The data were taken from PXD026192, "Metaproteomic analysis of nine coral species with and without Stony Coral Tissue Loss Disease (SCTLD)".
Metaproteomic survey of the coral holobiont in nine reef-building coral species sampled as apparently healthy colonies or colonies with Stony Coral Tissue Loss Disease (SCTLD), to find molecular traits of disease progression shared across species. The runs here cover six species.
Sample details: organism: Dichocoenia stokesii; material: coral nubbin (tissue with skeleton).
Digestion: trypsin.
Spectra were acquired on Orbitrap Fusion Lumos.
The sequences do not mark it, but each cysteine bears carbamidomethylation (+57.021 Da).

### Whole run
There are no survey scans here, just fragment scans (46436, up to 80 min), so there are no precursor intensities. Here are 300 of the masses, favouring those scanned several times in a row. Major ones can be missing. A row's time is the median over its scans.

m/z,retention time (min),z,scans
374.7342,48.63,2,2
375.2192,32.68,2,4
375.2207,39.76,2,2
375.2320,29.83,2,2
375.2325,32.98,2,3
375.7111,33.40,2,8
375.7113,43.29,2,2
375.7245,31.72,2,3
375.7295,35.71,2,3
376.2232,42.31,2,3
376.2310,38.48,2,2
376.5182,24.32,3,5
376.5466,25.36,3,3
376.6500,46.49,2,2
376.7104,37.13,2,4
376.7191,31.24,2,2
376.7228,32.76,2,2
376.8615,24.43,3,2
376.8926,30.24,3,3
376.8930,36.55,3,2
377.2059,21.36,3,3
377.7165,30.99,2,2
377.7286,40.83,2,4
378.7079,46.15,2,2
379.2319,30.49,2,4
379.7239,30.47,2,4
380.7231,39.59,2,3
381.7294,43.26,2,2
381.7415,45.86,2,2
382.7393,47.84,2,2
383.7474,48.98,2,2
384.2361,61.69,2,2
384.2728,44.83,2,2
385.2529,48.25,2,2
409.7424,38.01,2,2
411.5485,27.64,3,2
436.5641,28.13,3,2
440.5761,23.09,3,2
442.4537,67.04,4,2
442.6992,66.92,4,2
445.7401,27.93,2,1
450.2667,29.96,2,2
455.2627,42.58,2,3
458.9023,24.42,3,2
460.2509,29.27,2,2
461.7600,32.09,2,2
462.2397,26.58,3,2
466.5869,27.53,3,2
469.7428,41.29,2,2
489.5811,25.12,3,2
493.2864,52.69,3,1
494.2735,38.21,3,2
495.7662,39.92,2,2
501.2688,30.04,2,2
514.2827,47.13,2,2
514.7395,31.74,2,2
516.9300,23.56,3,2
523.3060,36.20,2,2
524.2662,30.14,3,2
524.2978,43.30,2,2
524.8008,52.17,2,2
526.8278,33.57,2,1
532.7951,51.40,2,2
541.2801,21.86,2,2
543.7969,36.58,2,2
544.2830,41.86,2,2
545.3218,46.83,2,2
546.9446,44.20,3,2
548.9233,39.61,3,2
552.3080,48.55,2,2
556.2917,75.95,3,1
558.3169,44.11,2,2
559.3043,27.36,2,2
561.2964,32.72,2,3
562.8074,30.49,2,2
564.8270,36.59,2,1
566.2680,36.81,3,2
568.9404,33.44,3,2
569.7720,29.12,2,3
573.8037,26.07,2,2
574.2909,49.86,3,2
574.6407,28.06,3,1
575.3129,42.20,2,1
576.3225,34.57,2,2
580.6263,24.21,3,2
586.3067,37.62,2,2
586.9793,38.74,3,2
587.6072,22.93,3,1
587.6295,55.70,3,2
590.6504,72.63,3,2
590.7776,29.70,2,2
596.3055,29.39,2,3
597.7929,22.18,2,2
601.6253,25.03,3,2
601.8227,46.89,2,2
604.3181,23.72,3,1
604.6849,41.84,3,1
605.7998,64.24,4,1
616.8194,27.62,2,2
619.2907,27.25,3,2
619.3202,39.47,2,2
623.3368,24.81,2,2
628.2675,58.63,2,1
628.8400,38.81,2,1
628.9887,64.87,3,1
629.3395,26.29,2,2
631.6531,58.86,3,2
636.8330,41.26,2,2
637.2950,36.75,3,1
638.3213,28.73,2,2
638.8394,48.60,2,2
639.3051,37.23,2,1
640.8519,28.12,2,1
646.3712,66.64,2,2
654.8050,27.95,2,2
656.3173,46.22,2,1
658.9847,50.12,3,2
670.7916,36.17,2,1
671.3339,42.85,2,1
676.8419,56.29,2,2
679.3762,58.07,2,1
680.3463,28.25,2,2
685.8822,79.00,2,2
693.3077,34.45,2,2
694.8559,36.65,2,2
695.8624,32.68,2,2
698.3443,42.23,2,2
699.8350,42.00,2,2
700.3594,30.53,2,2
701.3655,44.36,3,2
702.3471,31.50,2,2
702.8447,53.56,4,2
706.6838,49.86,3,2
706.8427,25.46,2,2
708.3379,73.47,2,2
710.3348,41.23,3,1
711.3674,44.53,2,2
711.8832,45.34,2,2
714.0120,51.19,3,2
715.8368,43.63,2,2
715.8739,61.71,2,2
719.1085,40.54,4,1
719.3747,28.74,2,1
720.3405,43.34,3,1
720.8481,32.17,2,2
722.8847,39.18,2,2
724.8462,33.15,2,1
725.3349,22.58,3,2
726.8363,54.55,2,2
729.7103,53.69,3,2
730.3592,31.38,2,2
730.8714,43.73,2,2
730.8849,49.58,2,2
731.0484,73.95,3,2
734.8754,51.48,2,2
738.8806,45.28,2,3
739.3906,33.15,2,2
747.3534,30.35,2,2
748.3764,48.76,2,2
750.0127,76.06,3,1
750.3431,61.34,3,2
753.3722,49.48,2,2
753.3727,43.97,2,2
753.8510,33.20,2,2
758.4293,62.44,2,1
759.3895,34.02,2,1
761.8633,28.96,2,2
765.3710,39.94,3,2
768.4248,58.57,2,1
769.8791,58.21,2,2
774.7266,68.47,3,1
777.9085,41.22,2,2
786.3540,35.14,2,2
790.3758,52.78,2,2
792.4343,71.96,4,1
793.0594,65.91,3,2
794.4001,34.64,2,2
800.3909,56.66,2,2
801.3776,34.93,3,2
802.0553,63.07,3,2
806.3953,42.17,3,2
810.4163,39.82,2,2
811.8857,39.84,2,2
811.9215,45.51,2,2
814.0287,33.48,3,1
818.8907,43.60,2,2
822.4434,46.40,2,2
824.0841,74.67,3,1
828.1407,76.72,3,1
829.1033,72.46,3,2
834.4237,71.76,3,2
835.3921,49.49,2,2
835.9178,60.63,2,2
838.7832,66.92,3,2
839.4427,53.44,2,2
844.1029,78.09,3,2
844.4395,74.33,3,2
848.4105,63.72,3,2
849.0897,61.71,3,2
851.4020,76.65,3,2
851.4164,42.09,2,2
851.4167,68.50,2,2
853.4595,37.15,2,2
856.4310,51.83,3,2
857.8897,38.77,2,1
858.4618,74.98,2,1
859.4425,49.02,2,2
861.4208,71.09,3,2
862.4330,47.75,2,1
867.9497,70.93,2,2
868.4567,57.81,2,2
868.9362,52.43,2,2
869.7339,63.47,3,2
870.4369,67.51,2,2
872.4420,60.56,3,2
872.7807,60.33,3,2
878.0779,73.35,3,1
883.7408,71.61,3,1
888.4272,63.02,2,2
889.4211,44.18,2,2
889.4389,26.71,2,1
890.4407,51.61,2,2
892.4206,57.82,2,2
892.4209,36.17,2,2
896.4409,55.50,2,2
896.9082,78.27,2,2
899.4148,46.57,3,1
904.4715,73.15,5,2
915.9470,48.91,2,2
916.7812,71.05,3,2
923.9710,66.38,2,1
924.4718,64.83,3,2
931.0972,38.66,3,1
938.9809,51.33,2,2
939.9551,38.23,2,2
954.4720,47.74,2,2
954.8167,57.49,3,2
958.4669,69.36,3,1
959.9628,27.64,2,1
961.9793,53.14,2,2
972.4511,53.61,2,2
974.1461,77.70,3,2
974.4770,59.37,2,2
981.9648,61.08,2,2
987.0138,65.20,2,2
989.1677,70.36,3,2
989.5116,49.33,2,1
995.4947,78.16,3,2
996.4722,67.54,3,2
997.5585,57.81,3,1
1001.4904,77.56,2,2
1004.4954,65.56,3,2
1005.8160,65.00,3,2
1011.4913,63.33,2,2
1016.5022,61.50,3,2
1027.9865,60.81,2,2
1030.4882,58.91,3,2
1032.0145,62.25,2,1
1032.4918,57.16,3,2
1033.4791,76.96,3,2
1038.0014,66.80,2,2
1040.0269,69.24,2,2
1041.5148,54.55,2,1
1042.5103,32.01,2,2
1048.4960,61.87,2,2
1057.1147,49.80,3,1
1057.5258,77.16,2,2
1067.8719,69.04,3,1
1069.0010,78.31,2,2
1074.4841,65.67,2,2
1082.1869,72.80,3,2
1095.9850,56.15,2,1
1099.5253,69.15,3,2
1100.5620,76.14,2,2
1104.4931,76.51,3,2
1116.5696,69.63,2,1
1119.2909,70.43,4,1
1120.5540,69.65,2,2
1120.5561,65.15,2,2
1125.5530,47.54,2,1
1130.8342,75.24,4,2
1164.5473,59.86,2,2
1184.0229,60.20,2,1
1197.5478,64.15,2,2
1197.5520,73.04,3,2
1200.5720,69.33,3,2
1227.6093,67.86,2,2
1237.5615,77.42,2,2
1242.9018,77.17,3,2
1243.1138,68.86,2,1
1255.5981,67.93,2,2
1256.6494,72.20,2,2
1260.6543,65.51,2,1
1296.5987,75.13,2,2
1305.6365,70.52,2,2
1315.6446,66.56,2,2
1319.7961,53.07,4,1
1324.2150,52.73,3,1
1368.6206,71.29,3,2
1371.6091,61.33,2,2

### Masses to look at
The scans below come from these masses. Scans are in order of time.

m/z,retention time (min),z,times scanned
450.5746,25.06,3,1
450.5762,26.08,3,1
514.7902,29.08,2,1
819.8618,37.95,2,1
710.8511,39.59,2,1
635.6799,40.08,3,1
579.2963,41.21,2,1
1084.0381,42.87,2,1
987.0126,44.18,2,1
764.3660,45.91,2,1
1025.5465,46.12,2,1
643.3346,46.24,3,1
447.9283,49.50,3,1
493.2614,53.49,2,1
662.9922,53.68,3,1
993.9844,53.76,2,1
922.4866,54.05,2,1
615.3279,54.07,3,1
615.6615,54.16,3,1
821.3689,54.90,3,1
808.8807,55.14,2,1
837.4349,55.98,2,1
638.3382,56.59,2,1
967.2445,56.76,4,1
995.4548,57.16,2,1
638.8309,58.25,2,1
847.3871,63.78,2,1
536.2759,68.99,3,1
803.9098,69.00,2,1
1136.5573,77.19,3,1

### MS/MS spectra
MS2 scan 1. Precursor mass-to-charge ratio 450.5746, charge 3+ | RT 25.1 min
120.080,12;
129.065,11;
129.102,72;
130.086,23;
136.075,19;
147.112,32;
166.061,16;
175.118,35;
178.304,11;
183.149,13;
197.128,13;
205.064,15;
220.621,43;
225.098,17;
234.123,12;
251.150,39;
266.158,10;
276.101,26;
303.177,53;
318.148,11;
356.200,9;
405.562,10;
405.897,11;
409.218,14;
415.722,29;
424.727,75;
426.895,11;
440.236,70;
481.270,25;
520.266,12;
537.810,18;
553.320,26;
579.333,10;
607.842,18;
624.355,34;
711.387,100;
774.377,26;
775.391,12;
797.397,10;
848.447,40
Peak assignments: 175.118 -> y1+ +R, 303.177 -> y3+ +GA, 440.236 -> y4+ +H, 220.621 -> y4++, 553.320 -> y5+ +L, 624.355 -> y6+ +A, 711.387 -> y7+ +S, 356.200 -> y7++, 848.447 -> y8+ +H, 424.727 -> y8++, 481.270 -> y9++ +L, 537.810 -> y10++ +L, 426.895 -> y12+++ +GM[Oxidation], 129.065 -> b2+ +AG, 276.101 -> b3+ +M[Oxidation], 797.397 -> b8+, 415.722 -> y8-H2O++, 205.064 -> int. GM[Oxidation], 225.098 -> int. HS, 251.150 -> int. LH, 318.148 -> int. GM[Oxidation]L, 409.218 -> int. LHSA
Interpretation: AGM[Oxidation]LLHSALHGAR
Confidence: 99%

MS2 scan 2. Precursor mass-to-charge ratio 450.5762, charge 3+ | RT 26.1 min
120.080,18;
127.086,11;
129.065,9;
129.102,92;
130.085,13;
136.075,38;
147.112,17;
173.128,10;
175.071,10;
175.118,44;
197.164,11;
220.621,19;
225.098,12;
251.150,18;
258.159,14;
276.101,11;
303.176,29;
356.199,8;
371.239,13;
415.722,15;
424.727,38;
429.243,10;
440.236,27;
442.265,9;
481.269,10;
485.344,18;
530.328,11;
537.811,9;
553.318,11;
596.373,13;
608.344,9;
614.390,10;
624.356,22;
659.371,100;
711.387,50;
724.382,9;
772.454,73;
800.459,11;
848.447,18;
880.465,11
The same precursor as scan 1. The peaks in common include scan 1's y5+, y6+, y7+, y7++, y8+, y8++, y9++ and y10++.
Peak assignments: 175.118 -> y1+ +R, 303.176 -> y3+ +GA, 440.236 -> y4+ +H, 220.621 -> y4++, 553.318 -> y5+ +L, 624.356 -> y6+ +A, 711.387 -> y7+ +S, 356.199 -> y7++, 848.447 -> y8+ +H, 424.727 -> y8++, 481.269 -> y9++ +L, 537.811 -> y10++ +L, 129.065 -> b2+ +AG, 276.101 -> b3+ +M[Oxidation], 415.722 -> y8-H2O++, 429.243 -> precursor-CH4SO+++
Interpretation: AGM[Oxidation]LLHSALHGAR
Confidence: 99%

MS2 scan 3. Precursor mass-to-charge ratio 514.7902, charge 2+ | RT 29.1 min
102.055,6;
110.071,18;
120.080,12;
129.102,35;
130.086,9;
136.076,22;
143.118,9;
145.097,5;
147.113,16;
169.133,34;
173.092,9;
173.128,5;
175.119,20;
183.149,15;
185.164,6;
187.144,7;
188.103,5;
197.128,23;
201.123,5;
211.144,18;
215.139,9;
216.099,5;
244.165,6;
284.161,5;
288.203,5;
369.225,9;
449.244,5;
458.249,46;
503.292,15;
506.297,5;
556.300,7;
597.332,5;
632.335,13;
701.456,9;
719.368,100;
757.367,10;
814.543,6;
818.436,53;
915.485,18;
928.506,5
Peak assignments: 175.119 -> y1+ +R, 288.203 -> y2+ +I, 503.292 -> y4+ +SQ, 632.335 -> y5+ +E, 719.368 -> y6+ +S, 818.436 -> y7+ +V, 915.485 -> y8+ +P, 458.249 -> y8++, 211.144 -> b2+ +LP, 449.244 -> y8-H2O++, 183.149 -> a2+, 169.133 -> int. PV-CO, 188.103 -> int. SQ-CO, 197.128 -> int. PV, 216.099 -> int. SQ, 284.161 -> int. PVS, 102.055 -> Imm-E
Interpretation: LPVSESQIR
Confidence: 99%

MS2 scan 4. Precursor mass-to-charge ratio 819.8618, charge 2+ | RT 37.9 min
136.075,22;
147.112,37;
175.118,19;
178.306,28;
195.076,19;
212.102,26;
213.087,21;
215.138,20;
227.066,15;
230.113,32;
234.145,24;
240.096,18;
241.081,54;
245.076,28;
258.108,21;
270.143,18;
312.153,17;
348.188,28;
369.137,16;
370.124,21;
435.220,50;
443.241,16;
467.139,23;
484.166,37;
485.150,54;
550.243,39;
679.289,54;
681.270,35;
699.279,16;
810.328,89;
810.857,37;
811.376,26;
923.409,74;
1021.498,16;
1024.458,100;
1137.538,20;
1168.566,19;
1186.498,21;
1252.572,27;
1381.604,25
Peak assignments: 147.112 -> y1+ +K, 234.145 -> y2+ +S, 348.188 -> y3+ +N, 435.220 -> y4+ +S, 550.243 -> y5+ +D, 679.289 -> y6+ +E, 810.328 -> y7+ +M, 923.409 -> y8+ +L, 1024.458 -> y9+ +T, 1137.538 -> y10+ +L, 1252.572 -> y11+ +D, 1381.604 -> y12+ +E, 258.108 -> b2+ +QE, 240.096 -> b2-H2O+, 241.081 -> b2-NH3+, 369.137 -> b3-H2O+, 370.124 -> b3-NH3+, 484.166 -> b4-H2O+, 485.150 -> b4-NH3+, 699.279 -> b6-NH3+, 811.376 -> b7-H2O+, 1186.498 -> b10-H2O+, 230.113 -> a2+, 810.857 -> precursor-H2O++, 215.138 -> int. LT, 227.066 -> int. ED-H2O, 245.076 -> int. ED
Interpretation: QEEDLTLMEDSNSK
Confidence: 99%

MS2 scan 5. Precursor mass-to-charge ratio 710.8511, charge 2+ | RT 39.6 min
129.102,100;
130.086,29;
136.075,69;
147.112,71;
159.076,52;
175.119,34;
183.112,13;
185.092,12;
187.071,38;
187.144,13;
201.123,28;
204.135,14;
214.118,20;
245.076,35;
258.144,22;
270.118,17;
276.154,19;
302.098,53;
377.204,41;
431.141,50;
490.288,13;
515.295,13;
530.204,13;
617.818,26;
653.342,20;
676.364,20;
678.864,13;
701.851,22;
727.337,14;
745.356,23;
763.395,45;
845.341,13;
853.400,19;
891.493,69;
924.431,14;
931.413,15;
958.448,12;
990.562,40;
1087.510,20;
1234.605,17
Peak assignments: none
Interpretation: no confident match

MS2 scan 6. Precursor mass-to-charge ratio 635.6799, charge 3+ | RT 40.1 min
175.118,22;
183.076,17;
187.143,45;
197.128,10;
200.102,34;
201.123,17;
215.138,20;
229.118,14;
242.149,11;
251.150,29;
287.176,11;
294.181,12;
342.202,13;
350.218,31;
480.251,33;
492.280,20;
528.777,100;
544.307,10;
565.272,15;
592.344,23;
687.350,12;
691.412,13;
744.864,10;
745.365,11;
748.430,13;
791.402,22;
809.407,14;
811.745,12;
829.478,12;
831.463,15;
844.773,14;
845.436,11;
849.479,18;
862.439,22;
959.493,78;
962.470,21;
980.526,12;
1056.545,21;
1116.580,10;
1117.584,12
Peak assignments: 544.307 -> y5+, 829.478 -> y8+ +ATI, 962.470 -> b11+, 687.350 -> b8-H2O+
Interpretation: GTHPVGVGAEGIATIVSNPK isolated at M+1
Confidence: 60%
Competing matches: anything else - 40%

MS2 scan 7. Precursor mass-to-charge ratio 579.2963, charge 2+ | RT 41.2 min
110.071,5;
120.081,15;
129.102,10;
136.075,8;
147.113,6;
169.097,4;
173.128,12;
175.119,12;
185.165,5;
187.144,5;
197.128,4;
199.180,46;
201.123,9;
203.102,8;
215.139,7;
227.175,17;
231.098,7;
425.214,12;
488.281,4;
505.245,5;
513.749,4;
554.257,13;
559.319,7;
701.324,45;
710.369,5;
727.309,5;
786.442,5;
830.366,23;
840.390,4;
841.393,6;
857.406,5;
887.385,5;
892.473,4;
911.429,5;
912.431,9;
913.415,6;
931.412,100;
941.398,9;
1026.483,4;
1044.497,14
Peak assignments: 147.113 -> y1+ +K, 710.369 -> y6+, 857.406 -> y7+ +M[Oxidation], 201.123 -> b2+ +SL, 129.102 -> y1-H2O+, 840.390 -> y7-NH3+, 892.473 -> y8-CH4SO+, 173.128 -> a2+, 120.081 -> Imm-F, 841.393 -> y7-NH3+ M+1
Interpretation: SLVM[Oxidation]FESSIK isolated at M+1
Confidence: 55%
Competing matches: ILTPADDPMGK - 20%; anything else - 25%
The fragments do not clearly separate these candidates.

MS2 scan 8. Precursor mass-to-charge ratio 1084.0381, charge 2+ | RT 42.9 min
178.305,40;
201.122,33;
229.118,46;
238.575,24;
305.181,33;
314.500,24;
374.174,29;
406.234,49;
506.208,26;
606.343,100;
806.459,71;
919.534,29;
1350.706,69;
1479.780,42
Peak assignments: 305.181 -> y3+ +GTK, 606.343 -> y6+ +SLT, 806.459 -> y8+ +SI, 1350.706 -> y14+, 229.118 -> b2+ +VE, 201.122 -> a2+
Interpretation: VETGSQSGAGTDASISISLTGTK
Confidence: 90%

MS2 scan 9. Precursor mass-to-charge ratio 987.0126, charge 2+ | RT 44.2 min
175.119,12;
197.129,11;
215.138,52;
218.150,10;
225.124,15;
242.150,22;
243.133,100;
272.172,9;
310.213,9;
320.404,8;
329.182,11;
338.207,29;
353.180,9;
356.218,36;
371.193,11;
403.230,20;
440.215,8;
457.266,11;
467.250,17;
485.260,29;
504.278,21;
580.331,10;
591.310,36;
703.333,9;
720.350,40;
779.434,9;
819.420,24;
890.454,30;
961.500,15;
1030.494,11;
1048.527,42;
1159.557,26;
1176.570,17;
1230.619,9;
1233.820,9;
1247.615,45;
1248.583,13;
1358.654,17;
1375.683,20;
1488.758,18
Peak assignments: 218.150 -> y2+ +AK, 403.230 -> y4+ +GQ, 504.278 -> y5+ +T, 591.310 -> y6+ +S, 720.350 -> y7+ +E, 819.420 -> y8+ +V, 890.454 -> y9+ +A, 961.500 -> y10+ +A, 1048.527 -> y11+ +S, 1247.615 -> y13+ +AQ, 1375.683 -> y14+ +Q, 1488.758 -> y15+ +L, 243.133 -> b2+ +EL, 356.218 -> b3+ +L, 485.260 -> b4+ +E, 329.182 -> y3-NH3+, 703.333 -> y7-NH3+, 1159.557 -> y12-NH3+, 1358.654 -> y14-NH3+, 225.124 -> b2-H2O+, 338.207 -> b3-H2O+, 467.250 -> b4-H2O+, 580.331 -> b5-H2O+, 779.434 -> b7-H2O+, 215.138 -> a2+, 457.266 -> a4+, 242.150 -> int. LQ, 353.180 -> int. ELQ-H2O, 371.193 -> int. ELQ
Interpretation: ELLELQAQSAAVESTGQAK
Confidence: 99%

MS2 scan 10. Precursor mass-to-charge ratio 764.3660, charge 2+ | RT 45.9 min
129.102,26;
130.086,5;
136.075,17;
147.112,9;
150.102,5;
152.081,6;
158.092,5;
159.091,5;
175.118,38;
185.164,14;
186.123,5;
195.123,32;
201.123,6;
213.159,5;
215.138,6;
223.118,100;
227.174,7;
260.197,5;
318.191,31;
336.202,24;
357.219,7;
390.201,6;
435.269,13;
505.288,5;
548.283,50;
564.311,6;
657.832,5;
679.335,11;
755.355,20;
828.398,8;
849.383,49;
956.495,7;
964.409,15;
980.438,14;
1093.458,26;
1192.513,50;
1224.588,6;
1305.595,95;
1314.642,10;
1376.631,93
Peak assignments: none
Interpretation: unknown

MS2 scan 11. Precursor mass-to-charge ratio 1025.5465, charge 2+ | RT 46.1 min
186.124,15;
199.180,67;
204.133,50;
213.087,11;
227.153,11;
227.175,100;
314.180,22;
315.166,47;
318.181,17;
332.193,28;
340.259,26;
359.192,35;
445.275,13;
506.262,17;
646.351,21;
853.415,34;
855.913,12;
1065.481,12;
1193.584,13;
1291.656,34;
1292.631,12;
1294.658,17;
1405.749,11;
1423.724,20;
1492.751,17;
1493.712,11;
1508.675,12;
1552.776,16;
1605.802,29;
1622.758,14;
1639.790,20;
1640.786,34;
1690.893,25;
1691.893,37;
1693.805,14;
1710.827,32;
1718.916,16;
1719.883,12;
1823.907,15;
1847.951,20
Peak assignments: 204.133 -> y2+ +GK, 332.193 -> y3+ +Q, 445.275 -> y4+ +I, 646.351 -> y6+ +SN, 1294.658 -> y11+, 1423.724 -> y12+ +E, 1552.776 -> y13+ +E, 1639.790 -> y14+ +S, 1710.827 -> y15+ +A, 855.913 -> y15++, 1823.907 -> y16+ +I, 227.175 -> b2+ +LL, 340.259 -> b3+ +I, 1291.656 -> b11+, 1605.802 -> b14+ +LSN, 1718.916 -> b15+ +I, 186.124 -> y2-H2O+, 314.180 -> y3-H2O+, 315.166 -> y3-NH3+, 1622.758 -> y14-NH3+, 1693.805 -> y15-NH3+, 199.180 -> a2+, 1690.893 -> a15+, 1640.786 -> y14+ M+1, 1691.893 -> a15+ M+1
Interpretation: LLIASEETYRDLSNIQGK
Confidence: 99%

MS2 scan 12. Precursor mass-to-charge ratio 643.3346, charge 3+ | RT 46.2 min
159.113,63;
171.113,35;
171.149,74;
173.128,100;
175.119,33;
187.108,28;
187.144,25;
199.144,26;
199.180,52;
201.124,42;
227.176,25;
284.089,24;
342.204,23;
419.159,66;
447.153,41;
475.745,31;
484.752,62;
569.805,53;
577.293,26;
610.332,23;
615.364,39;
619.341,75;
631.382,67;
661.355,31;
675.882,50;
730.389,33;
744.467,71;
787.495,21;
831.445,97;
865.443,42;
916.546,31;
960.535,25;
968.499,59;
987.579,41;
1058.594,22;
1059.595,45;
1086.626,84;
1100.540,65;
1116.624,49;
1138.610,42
Peak assignments: 175.119 -> y1+ +R, 615.364 -> y5+, 730.389 -> y6+ +D, 831.445 -> y7+ +T, 968.499 -> y8+ +H, 484.752 -> y8++, 1138.610 -> y10+ +GL, 569.805 -> y10++, 619.341 -> y11++ +V, 675.882 -> y12++ +I, 475.745 -> y8-H2O++, 610.332 -> y11-H2O++, 284.089 -> b3-H2O+, 447.153 -> b4-H2O+
Interpretation: Q[Deamidated]GDYLIVGLHTDQVVNR
Confidence: 90%

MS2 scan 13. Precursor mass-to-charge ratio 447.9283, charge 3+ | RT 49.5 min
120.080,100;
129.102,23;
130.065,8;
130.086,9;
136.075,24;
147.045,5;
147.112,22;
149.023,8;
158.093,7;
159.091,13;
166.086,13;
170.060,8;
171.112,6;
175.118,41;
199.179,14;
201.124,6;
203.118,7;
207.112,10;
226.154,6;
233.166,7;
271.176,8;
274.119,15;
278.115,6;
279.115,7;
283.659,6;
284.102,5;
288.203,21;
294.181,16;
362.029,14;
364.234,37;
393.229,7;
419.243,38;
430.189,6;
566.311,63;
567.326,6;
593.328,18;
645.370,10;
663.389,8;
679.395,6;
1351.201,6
Peak assignments: 175.118 -> y1+ +R, 288.203 -> y2+ +L, 419.243 -> y3+ +M, 566.311 -> y4+ +F, 283.659 -> y4++, 679.395 -> y5+ +L, 364.234 -> b3+ +LLH, 158.093 -> y1-NH3+, 271.176 -> y2-NH3+, 645.370 -> b6-H2O+, 199.179 -> a2+, 279.115 -> int. FM, 120.080 -> Imm-F
Interpretation: LLHPTTLFMLR
Confidence: 99%

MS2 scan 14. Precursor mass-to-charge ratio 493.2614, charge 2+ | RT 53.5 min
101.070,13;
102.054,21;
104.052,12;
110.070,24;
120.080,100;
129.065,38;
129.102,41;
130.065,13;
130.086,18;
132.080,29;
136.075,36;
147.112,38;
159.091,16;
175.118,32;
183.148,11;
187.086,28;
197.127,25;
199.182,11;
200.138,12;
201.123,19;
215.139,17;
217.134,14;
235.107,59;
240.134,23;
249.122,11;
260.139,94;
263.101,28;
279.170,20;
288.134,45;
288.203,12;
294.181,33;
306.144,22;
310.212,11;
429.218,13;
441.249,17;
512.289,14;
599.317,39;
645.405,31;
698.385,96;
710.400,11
Peak assignments: 147.112 -> y1+ +K, 294.181 -> y2+ +F, 441.249 -> y3+ +F, 512.289 -> y4+ +A, 599.317 -> y5+ +S, 698.385 -> y6+ +V, 288.134 -> b2+ +TW, 129.102 -> y1-H2O+, 130.086 -> y1-NH3+, 260.139 -> a2+, 306.144 -> int. SAF, 120.080 -> Imm-F, 159.091 -> Imm-W
Interpretation: TWVSAFFK
Confidence: 99%

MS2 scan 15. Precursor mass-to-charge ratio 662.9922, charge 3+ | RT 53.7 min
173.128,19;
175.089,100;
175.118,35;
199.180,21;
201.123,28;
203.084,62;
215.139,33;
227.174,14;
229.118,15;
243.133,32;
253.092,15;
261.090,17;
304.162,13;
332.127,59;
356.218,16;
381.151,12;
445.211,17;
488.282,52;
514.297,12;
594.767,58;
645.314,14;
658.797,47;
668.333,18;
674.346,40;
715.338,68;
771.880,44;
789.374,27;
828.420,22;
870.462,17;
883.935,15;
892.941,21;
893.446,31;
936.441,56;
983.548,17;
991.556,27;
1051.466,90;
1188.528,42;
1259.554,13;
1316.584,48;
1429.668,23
Peak assignments: 175.118 -> y1+ +R, 304.162 -> y2+ +E, 488.282 -> y4+ +LA, 674.346 -> y6+ +AD, 789.374 -> y7+ +D, 936.441 -> y8+ +F, 1051.466 -> y9+ +D, 1188.528 -> y10+ +H, 594.767 -> y10++, 1259.554 -> y11+ +A, 1316.584 -> y12+ +G, 658.797 -> y12++, 1429.668 -> y13+ +L, 715.338 -> y13++, 771.880 -> y14++ +I, 828.420 -> y15++ +I, 892.941 -> y16++ +E, 203.084 -> b2+ +AM, 332.127 -> b3+ +E, 445.211 -> b4+ +I, 883.935 -> y16-H2O++, 175.089 -> a2+, 199.180 -> int. II-CO, 201.123 -> int. DL-CO, 215.139 -> int. EI-CO, 227.174 -> int. II, 229.118 -> int. DL, 243.133 -> int. EI, 253.092 -> int. HD, 261.090 -> int. ME, 356.218 -> int. EII, 381.151 -> int. GAHD, 893.446 -> y16++ M+1
Interpretation: AMEIILGAHDFDADLAER
Confidence: 99%

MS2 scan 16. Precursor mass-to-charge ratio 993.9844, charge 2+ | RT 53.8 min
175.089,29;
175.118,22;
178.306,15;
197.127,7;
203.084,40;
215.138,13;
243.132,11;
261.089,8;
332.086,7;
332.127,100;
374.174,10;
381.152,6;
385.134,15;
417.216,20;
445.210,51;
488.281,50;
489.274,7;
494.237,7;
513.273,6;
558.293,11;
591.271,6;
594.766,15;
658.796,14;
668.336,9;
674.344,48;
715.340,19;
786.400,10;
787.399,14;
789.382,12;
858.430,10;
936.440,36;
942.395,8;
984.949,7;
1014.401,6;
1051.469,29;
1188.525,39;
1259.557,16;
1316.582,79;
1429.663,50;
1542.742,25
The same neutral mass as scan 15, in a different charge state and at about the same time. Recurring here: that scan's y9+, y10+, y10++, y11+, y12+, y12++, y13+ and y13++.
Peak assignments: 175.118 -> y1+ +R, 488.281 -> y4+ +LAE, 674.344 -> y6+ +AD, 936.440 -> y8+ +FD, 1051.469 -> y9+ +D, 1188.525 -> y10+ +H, 594.766 -> y10++, 1259.557 -> y11+ +A, 1316.582 -> y12+ +G, 658.796 -> y12++, 1429.663 -> y13+ +L, 715.340 -> y13++, 1542.742 -> y14+ +I, 203.084 -> b2+ +AM, 332.127 -> b3+ +E, 445.210 -> b4+ +I, 558.293 -> b5+ +I, 175.089 -> a2+, 417.216 -> a4+, 215.138 -> int. EI-CO, 243.132 -> int. EI, 261.089 -> int. ME, 374.174 -> int. MEI, 381.152 -> int. GAHD
Interpretation: AMEIILGAHDFDADLAER
Confidence: 99%

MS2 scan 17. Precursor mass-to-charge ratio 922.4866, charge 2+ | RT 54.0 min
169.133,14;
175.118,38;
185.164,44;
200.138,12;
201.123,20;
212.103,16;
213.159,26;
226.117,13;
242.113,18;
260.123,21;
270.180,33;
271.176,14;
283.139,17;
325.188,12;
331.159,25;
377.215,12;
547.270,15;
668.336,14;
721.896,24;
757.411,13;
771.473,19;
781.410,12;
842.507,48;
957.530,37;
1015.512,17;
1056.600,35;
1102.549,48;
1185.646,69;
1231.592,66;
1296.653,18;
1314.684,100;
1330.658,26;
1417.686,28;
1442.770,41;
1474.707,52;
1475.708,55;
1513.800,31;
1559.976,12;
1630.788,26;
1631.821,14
Peak assignments: 175.118 -> y1+ +R, 771.473 -> y7+, 842.507 -> y8+ +A, 957.530 -> y9+ +D, 1056.600 -> y10+ +V, 1185.646 -> y11+ +E, 1314.684 -> y12+ +E, 1442.770 -> y13+ +K, 721.896 -> y13++, 271.176 -> y2-NH3+, 226.117 -> int. GAP
Interpretation: SSGAPKEEVDAAVAELLR isolated at M+2
Confidence: 75%
Competing matches: SSGPAKEEVDAAVAELLR isolated at M+2 - 10%
The peaks leave doubt about the order of one residue pair.

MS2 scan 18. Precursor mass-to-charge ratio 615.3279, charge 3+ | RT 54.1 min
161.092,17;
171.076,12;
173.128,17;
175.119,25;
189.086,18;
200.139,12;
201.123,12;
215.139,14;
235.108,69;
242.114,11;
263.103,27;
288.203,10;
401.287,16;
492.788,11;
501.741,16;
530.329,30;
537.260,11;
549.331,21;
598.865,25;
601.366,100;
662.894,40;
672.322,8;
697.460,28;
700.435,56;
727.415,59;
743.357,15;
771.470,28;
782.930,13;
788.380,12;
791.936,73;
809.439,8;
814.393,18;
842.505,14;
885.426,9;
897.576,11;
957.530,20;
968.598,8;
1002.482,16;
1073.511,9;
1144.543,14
Peak assignments: 175.119 -> y1+ +R, 288.203 -> y2+ +L, 401.287 -> y3+ +L, 530.329 -> y4+ +E, 601.366 -> y5+ +A, 700.435 -> y6+ +V, 771.470 -> y7+ +A, 842.505 -> y8+ +A, 957.530 -> y9+ +D, 885.426 -> b9+
Interpretation: SSGAPKEEVDAAVAELLR isolated at M+2
Confidence: 99%

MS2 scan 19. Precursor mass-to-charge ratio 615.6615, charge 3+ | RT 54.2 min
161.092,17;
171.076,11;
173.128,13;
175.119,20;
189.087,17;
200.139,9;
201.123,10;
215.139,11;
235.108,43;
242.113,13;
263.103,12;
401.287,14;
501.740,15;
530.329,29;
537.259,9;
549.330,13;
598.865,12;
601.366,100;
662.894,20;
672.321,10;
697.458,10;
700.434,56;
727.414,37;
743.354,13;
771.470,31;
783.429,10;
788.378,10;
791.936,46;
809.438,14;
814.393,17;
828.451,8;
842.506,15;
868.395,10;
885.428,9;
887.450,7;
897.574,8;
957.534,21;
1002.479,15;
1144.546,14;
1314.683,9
Peak assignments: 175.119 -> y1+ +R, 401.287 -> y3+ +LL, 530.329 -> y4+ +E, 601.366 -> y5+ +A, 700.434 -> y6+ +V, 771.470 -> y7+ +A, 842.506 -> y8+ +A, 957.534 -> y9+ +D, 1314.683 -> y12+ +EEV, 885.428 -> b9+, 868.395 -> b9-NH3+
Interpretation: SSGAPKEEVDAAVAELLR isolated at M+3
Confidence: 99%

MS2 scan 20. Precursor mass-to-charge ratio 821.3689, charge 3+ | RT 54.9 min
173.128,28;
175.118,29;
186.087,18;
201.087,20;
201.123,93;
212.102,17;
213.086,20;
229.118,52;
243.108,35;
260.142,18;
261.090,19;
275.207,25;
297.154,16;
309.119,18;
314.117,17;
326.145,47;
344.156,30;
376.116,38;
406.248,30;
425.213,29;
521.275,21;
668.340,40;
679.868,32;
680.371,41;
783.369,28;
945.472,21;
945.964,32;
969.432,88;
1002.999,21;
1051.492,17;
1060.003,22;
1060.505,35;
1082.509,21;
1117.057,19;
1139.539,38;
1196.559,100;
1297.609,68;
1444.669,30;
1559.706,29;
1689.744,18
Peak assignments: none
Interpretation: no reliable match

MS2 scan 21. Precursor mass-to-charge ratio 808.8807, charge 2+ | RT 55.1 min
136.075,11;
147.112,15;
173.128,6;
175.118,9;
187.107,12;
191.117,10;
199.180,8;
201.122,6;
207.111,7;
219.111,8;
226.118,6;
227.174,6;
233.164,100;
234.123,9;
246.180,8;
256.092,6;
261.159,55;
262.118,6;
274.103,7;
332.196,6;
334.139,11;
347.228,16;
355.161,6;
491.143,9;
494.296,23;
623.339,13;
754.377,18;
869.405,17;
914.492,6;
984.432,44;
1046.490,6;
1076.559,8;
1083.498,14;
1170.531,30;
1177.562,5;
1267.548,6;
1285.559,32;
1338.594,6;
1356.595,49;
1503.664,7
Peak assignments: 147.112 -> y1+ +K, 246.180 -> y2+ +V, 347.228 -> y3+ +T, 494.296 -> y4+ +F, 623.339 -> y5+ +E, 754.377 -> y6+ +M, 869.405 -> y7+ +D, 984.432 -> y8+ +D, 1083.498 -> y9+ +V, 1170.531 -> y10+ +S, 1285.559 -> y11+ +D, 1356.595 -> y12+ +A, 1503.664 -> y13+ +F, 261.159 -> b2+ +LF, 332.196 -> b3+ +A, 1267.548 -> y11-H2O+, 1338.594 -> y12-H2O+, 233.164 -> a2+, 173.128 -> int. TV-CO, 187.107 -> int. SV, 191.117 -> int. FA-CO, 201.122 -> int. TV, 219.111 -> int. FA, 256.092 -> int. ADS-H2O, 274.103 -> int. ADS, 334.139 -> int. FAD, 491.143 -> int. DDME
Interpretation: LFADSVDDMEFTVK
Confidence: 99%

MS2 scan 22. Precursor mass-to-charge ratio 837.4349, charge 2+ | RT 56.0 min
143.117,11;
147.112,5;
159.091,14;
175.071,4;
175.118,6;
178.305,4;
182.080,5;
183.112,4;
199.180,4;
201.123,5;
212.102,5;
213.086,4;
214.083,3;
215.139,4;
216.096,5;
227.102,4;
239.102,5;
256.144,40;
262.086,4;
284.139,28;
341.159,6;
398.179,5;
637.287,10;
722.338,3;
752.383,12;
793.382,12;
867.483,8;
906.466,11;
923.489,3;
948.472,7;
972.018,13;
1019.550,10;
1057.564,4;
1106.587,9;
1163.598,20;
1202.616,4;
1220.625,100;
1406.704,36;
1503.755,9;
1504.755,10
Peak assignments: 182.080 -> y1+ +Y, 239.102 -> y2+ +G, 637.287 -> y6+, 793.382 -> y7+ +R, 906.466 -> y8+ +L, 1019.550 -> y9+ +L, 1106.587 -> y10+ +S, 1163.598 -> y11+ +G, 1220.625 -> y12+ +G, 1406.704 -> y13+ +W, 1503.755 -> y14+ +P, 752.383 -> y14++, 1202.616 -> y12-H2O+, 143.117 -> a2+, 183.112 -> int. SL-H2O, 201.123 -> int. SL, 227.102 -> int. PE, 256.144 -> int. PW-CO, 284.139 -> int. PW, 341.159 -> int. PWG, 398.179 -> int. PWGG, 159.091 -> Imm-W, 1504.755 -> y14+ M+1
Interpretation: GIPWGGSLLRPEATGY
Confidence: 99%

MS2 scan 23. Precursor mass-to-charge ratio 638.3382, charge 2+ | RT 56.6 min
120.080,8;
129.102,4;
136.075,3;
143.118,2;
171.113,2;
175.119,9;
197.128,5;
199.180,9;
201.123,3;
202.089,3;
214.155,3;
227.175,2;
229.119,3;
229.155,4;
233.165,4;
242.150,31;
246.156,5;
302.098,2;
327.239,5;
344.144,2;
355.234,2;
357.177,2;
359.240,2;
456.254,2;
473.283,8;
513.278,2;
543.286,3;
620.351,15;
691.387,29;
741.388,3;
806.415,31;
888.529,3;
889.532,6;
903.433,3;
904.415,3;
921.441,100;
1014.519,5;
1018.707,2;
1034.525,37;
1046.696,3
Peak assignments: 175.119 -> y1+ +R, 246.156 -> y2+ +A, 359.240 -> y3+ +L, 473.283 -> y4+ +N, 620.351 -> y5+ +F, 691.387 -> y6+ +A, 806.415 -> y7+ +D, 921.441 -> y8+ +D, 1034.525 -> y9+ +I, 242.150 -> b3+ +AGL, 355.234 -> b4+ +I, 456.254 -> y4-NH3+, 903.433 -> y8-H2O+, 904.415 -> y8-NH3+, 214.155 -> a3+, 327.239 -> a4+, 143.118 -> int. GL-CO, 171.113 -> int. GL, 199.180 -> int. LI-CO, 201.123 -> int. ID-CO, 227.175 -> int. LI, 229.119 -> int. ID, 302.098 -> int. DDA, 344.144 -> int. IDD, 120.080 -> Imm-F
Interpretation: AGLIDDAFNLAR
Confidence: 99%

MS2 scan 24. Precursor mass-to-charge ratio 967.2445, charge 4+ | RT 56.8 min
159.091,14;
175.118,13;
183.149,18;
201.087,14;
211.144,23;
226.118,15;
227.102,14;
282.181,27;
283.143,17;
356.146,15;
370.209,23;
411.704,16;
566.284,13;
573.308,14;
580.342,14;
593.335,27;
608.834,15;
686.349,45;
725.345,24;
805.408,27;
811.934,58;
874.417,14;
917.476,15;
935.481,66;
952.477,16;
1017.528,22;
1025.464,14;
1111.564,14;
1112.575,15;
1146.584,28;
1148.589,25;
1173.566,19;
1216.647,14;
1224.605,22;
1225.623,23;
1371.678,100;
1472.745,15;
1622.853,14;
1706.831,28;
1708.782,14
Peak assignments: 1017.528 -> y9+, 1146.584 -> y10+ +E, 1371.678 -> y12+ +PQ, 686.349 -> y12++, 1472.745 -> y13+ +T, 1706.831 -> y15+ +SF, 370.209 -> b4+, 725.345 -> b7+ +PEE, 411.704 -> b8++ +P, 935.481 -> b9+ +L, 573.308 -> b11++ +PL, 1216.647 -> b12+ +A, 608.834 -> b12++, 917.476 -> b9-H2O+, 183.149 -> int. PL-CO, 211.144 -> int. PL, 226.118 -> int. PQ, 227.102 -> int. PE, 282.181 -> int. PLA, 356.146 -> int. PEE, 566.284 -> int. PEEPL
Interpretation: PSGKPEEPLPLALNSDNTLSVSFTPQETGEHFVTVK
Confidence: 90%

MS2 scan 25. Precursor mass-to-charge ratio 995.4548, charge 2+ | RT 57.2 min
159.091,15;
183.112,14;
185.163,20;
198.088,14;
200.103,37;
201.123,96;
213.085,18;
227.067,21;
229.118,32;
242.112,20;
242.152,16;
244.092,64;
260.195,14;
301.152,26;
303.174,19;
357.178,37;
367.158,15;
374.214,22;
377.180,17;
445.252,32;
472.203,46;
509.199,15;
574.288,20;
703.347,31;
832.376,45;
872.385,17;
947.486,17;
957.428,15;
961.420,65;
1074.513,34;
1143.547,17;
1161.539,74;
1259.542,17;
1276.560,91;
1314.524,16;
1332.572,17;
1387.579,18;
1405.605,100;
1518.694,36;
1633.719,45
Peak assignments: 303.174 -> y2+ +RQ, 374.214 -> y3+ +A, 445.252 -> y4+ +A, 574.288 -> y5+ +E, 703.347 -> y6+ +E, 832.376 -> y7+ +E, 961.420 -> y8+ +E, 1074.513 -> y9+ +L, 1161.539 -> y10+ +S, 1276.560 -> y11+ +D, 1405.605 -> y12+ +E, 1518.694 -> y13+ +L, 1633.719 -> y14+ +D, 229.118 -> b2+ +DI, 357.178 -> b3+ +Q, 472.203 -> b4+ +D, 1259.542 -> y11-NH3+, 1387.579 -> y12-H2O+, 872.385 -> y15-H2O++, 201.123 -> a2+, 242.152 -> int. IQ, 244.092 -> int. QD
Interpretation: DIQDLEDSLEEEEAARQ
Confidence: 90%

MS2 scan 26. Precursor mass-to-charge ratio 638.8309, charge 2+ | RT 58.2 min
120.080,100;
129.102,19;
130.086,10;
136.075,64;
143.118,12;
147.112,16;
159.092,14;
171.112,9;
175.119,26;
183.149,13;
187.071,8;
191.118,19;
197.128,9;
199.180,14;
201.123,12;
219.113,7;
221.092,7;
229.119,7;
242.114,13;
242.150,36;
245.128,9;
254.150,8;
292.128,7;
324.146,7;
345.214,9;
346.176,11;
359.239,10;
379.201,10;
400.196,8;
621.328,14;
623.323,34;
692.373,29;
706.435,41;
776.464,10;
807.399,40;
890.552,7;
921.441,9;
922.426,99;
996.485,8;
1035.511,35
Compared with scan 23, the neutral mass is about 0.99 Da heavier. The peaks in common include that scan's b3+, y1+ and y3+. Moved by the same mass: scan 23's y6+ to 692.373, y7+ to 807.399, y8+ to 922.426, y9+ to 1035.511.
Peak assignments: 175.119 -> y1+ +R, 359.239 -> y3+ +LA, 692.373 -> y6+ +AFN[Deamidated], 807.399 -> y7+ +D, 922.426 -> y8+ +D, 1035.511 -> y9+ +I, 242.150 -> b3+ +AGL, 143.118 -> int. GL-CO, 171.112 -> int. GL, 187.071 -> int. DA, 191.118 -> int. AF-CO, 201.123 -> int. ID-CO, 219.113 -> int. AF, 229.119 -> int. ID, 120.080 -> Imm-F
Interpretation: AGLIDDAFN[Deamidated]LAR
Confidence: 98%

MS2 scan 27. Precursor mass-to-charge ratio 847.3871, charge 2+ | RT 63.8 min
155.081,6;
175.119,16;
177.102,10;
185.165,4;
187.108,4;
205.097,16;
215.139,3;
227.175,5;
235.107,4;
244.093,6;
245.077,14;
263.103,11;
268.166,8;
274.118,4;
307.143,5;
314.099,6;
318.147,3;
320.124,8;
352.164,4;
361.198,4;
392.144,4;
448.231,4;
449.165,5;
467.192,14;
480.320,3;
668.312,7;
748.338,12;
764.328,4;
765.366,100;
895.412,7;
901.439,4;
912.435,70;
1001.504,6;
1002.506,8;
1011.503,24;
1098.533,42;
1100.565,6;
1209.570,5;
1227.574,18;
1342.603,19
Peak assignments: 175.119 -> y1+ +R, 361.198 -> y2+ +W, 448.231 -> y3+ +S, 668.312 -> y5+ +GY, 765.366 -> y6+ +P, 912.435 -> y7+ +F, 1011.503 -> y8+ +V, 1098.533 -> y9+ +S, 1227.574 -> y10+ +E, 1342.603 -> y11+ +D, 205.097 -> b2+ +FG, 352.164 -> b3+ +F, 467.192 -> b4+ +D, 748.338 -> y6-NH3+, 895.412 -> y7-NH3+, 1209.570 -> y10-H2O+, 764.328 -> b7-H2O+, 177.102 -> a2+, 155.081 -> int. PG, 187.108 -> int. SV, 235.107 -> int. FD-CO, 245.077 -> int. DE, 263.103 -> int. FD, 274.118 -> int. SW, 318.147 -> int. PGY, 320.124 -> int. GFD, 392.144 -> int. FDE, 449.165 -> int. GFDE
Interpretation: FGFDESVFPGYSWR
Confidence: 99%

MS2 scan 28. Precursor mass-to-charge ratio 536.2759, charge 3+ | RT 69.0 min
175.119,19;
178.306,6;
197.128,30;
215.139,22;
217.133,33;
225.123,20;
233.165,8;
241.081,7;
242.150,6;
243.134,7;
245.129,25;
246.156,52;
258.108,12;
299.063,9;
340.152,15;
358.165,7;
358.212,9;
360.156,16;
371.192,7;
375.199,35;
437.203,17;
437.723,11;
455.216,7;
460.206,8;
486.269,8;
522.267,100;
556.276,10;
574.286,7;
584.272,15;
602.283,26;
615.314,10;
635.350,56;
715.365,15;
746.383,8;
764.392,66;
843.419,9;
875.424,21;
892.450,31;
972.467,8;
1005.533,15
Peak assignments: none
Interpretation: unassigned

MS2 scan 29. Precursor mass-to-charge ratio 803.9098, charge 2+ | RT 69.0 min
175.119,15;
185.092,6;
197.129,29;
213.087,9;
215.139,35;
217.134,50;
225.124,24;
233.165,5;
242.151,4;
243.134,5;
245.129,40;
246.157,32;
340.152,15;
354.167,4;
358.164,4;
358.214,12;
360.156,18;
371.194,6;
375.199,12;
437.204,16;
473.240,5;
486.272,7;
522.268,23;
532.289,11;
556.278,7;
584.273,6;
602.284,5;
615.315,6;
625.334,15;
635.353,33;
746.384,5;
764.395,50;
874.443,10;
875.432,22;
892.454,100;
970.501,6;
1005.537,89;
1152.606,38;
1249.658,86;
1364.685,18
Peak assignments: none
Interpretation: unassigned

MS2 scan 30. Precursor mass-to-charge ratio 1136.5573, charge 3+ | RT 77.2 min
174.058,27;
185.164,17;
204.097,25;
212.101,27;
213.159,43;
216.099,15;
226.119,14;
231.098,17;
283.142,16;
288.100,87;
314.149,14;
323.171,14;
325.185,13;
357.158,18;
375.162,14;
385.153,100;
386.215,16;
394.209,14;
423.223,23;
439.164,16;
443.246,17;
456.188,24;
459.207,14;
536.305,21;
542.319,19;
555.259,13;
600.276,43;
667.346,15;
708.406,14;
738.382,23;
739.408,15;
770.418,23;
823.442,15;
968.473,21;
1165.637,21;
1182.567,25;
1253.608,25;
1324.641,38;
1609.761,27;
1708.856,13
Peak assignments: 423.223 -> y3+ +FEK, 536.305 -> y4+ +L, 667.346 -> y5+ +M, 738.382 -> y6+ +A, 968.473 -> y8+ +TE, 1182.567 -> y10+ +DV, 1253.608 -> y11+ +A, 1324.641 -> y12+ +A, 1609.761 -> y15+ +GDL, 1708.856 -> y16+ +V, 174.058 -> b1+ +[Acetyl]-M, 288.100 -> b2+ +N, 385.153 -> b3+ +P, 456.188 -> b4+ +A, 439.164 -> b4-NH3+, 357.158 -> a3+, 212.101 -> int. NP, 226.119 -> int. APG, 231.098 -> int. TE, 323.171 -> int. PAPG, 375.162 -> int. PNY, 394.209 -> int. PAPGA, 600.276 -> int. PGAPNY
Interpretation: [Acetyl]-MNPAPGAPNYPIASLYVGDLAADVTEAMLFEK
Confidence: 90%

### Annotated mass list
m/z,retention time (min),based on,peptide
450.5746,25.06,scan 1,AGM[Oxidation]LLHSALHGAR
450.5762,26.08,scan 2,AGM[Oxidation]LLHSALHGAR
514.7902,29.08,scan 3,LPVSESQIR
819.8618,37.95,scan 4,QEEDLTLMEDSNSK
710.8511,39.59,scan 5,no label
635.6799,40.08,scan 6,GTHPVGVGAEGIATIVSNPK isolated at M+1 (uncertain)
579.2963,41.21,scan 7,SLVM[Oxidation]FESSIK isolated at M+1 (uncertain)
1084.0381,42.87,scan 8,VETGSQSGAGTDASISISLTGTK
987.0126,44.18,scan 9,ELLELQAQSAAVESTGQAK
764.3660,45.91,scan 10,no label
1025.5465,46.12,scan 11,LLIASEETYRDLSNIQGK
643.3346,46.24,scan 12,Q[Deamidated]GDYLIVGLHTDQVVNR
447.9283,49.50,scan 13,LLHPTTLFMLR
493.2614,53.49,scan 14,TWVSAFFK
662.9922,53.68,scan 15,AMEIILGAHDFDADLAER
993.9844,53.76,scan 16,AMEIILGAHDFDADLAER
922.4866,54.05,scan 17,SSGAPKEEVDAAVAELLR isolated at M+2 (uncertain)
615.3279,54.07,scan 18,SSGAPKEEVDAAVAELLR isolated at M+2
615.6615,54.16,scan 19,SSGAPKEEVDAAVAELLR isolated at M+3
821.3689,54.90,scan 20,no label
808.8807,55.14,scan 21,LFADSVDDMEFTVK
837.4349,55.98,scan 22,GIPWGGSLLRPEATGY
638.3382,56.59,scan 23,AGLIDDAFNLAR
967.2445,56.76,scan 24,PSGKPEEPLPLALNSDNTLSVSFTPQETGEHFVTVK
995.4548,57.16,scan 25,DIQDLEDSLEEEEAARQ
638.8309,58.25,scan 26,AGLIDDAFN[Deamidated]LAR
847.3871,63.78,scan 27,FGFDESVFPGYSWR
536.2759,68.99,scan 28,no label
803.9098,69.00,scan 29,no label
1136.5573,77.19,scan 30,[Acetyl]-MNPAPGAPNYPIASLYVGDLAADVTEAMLFEK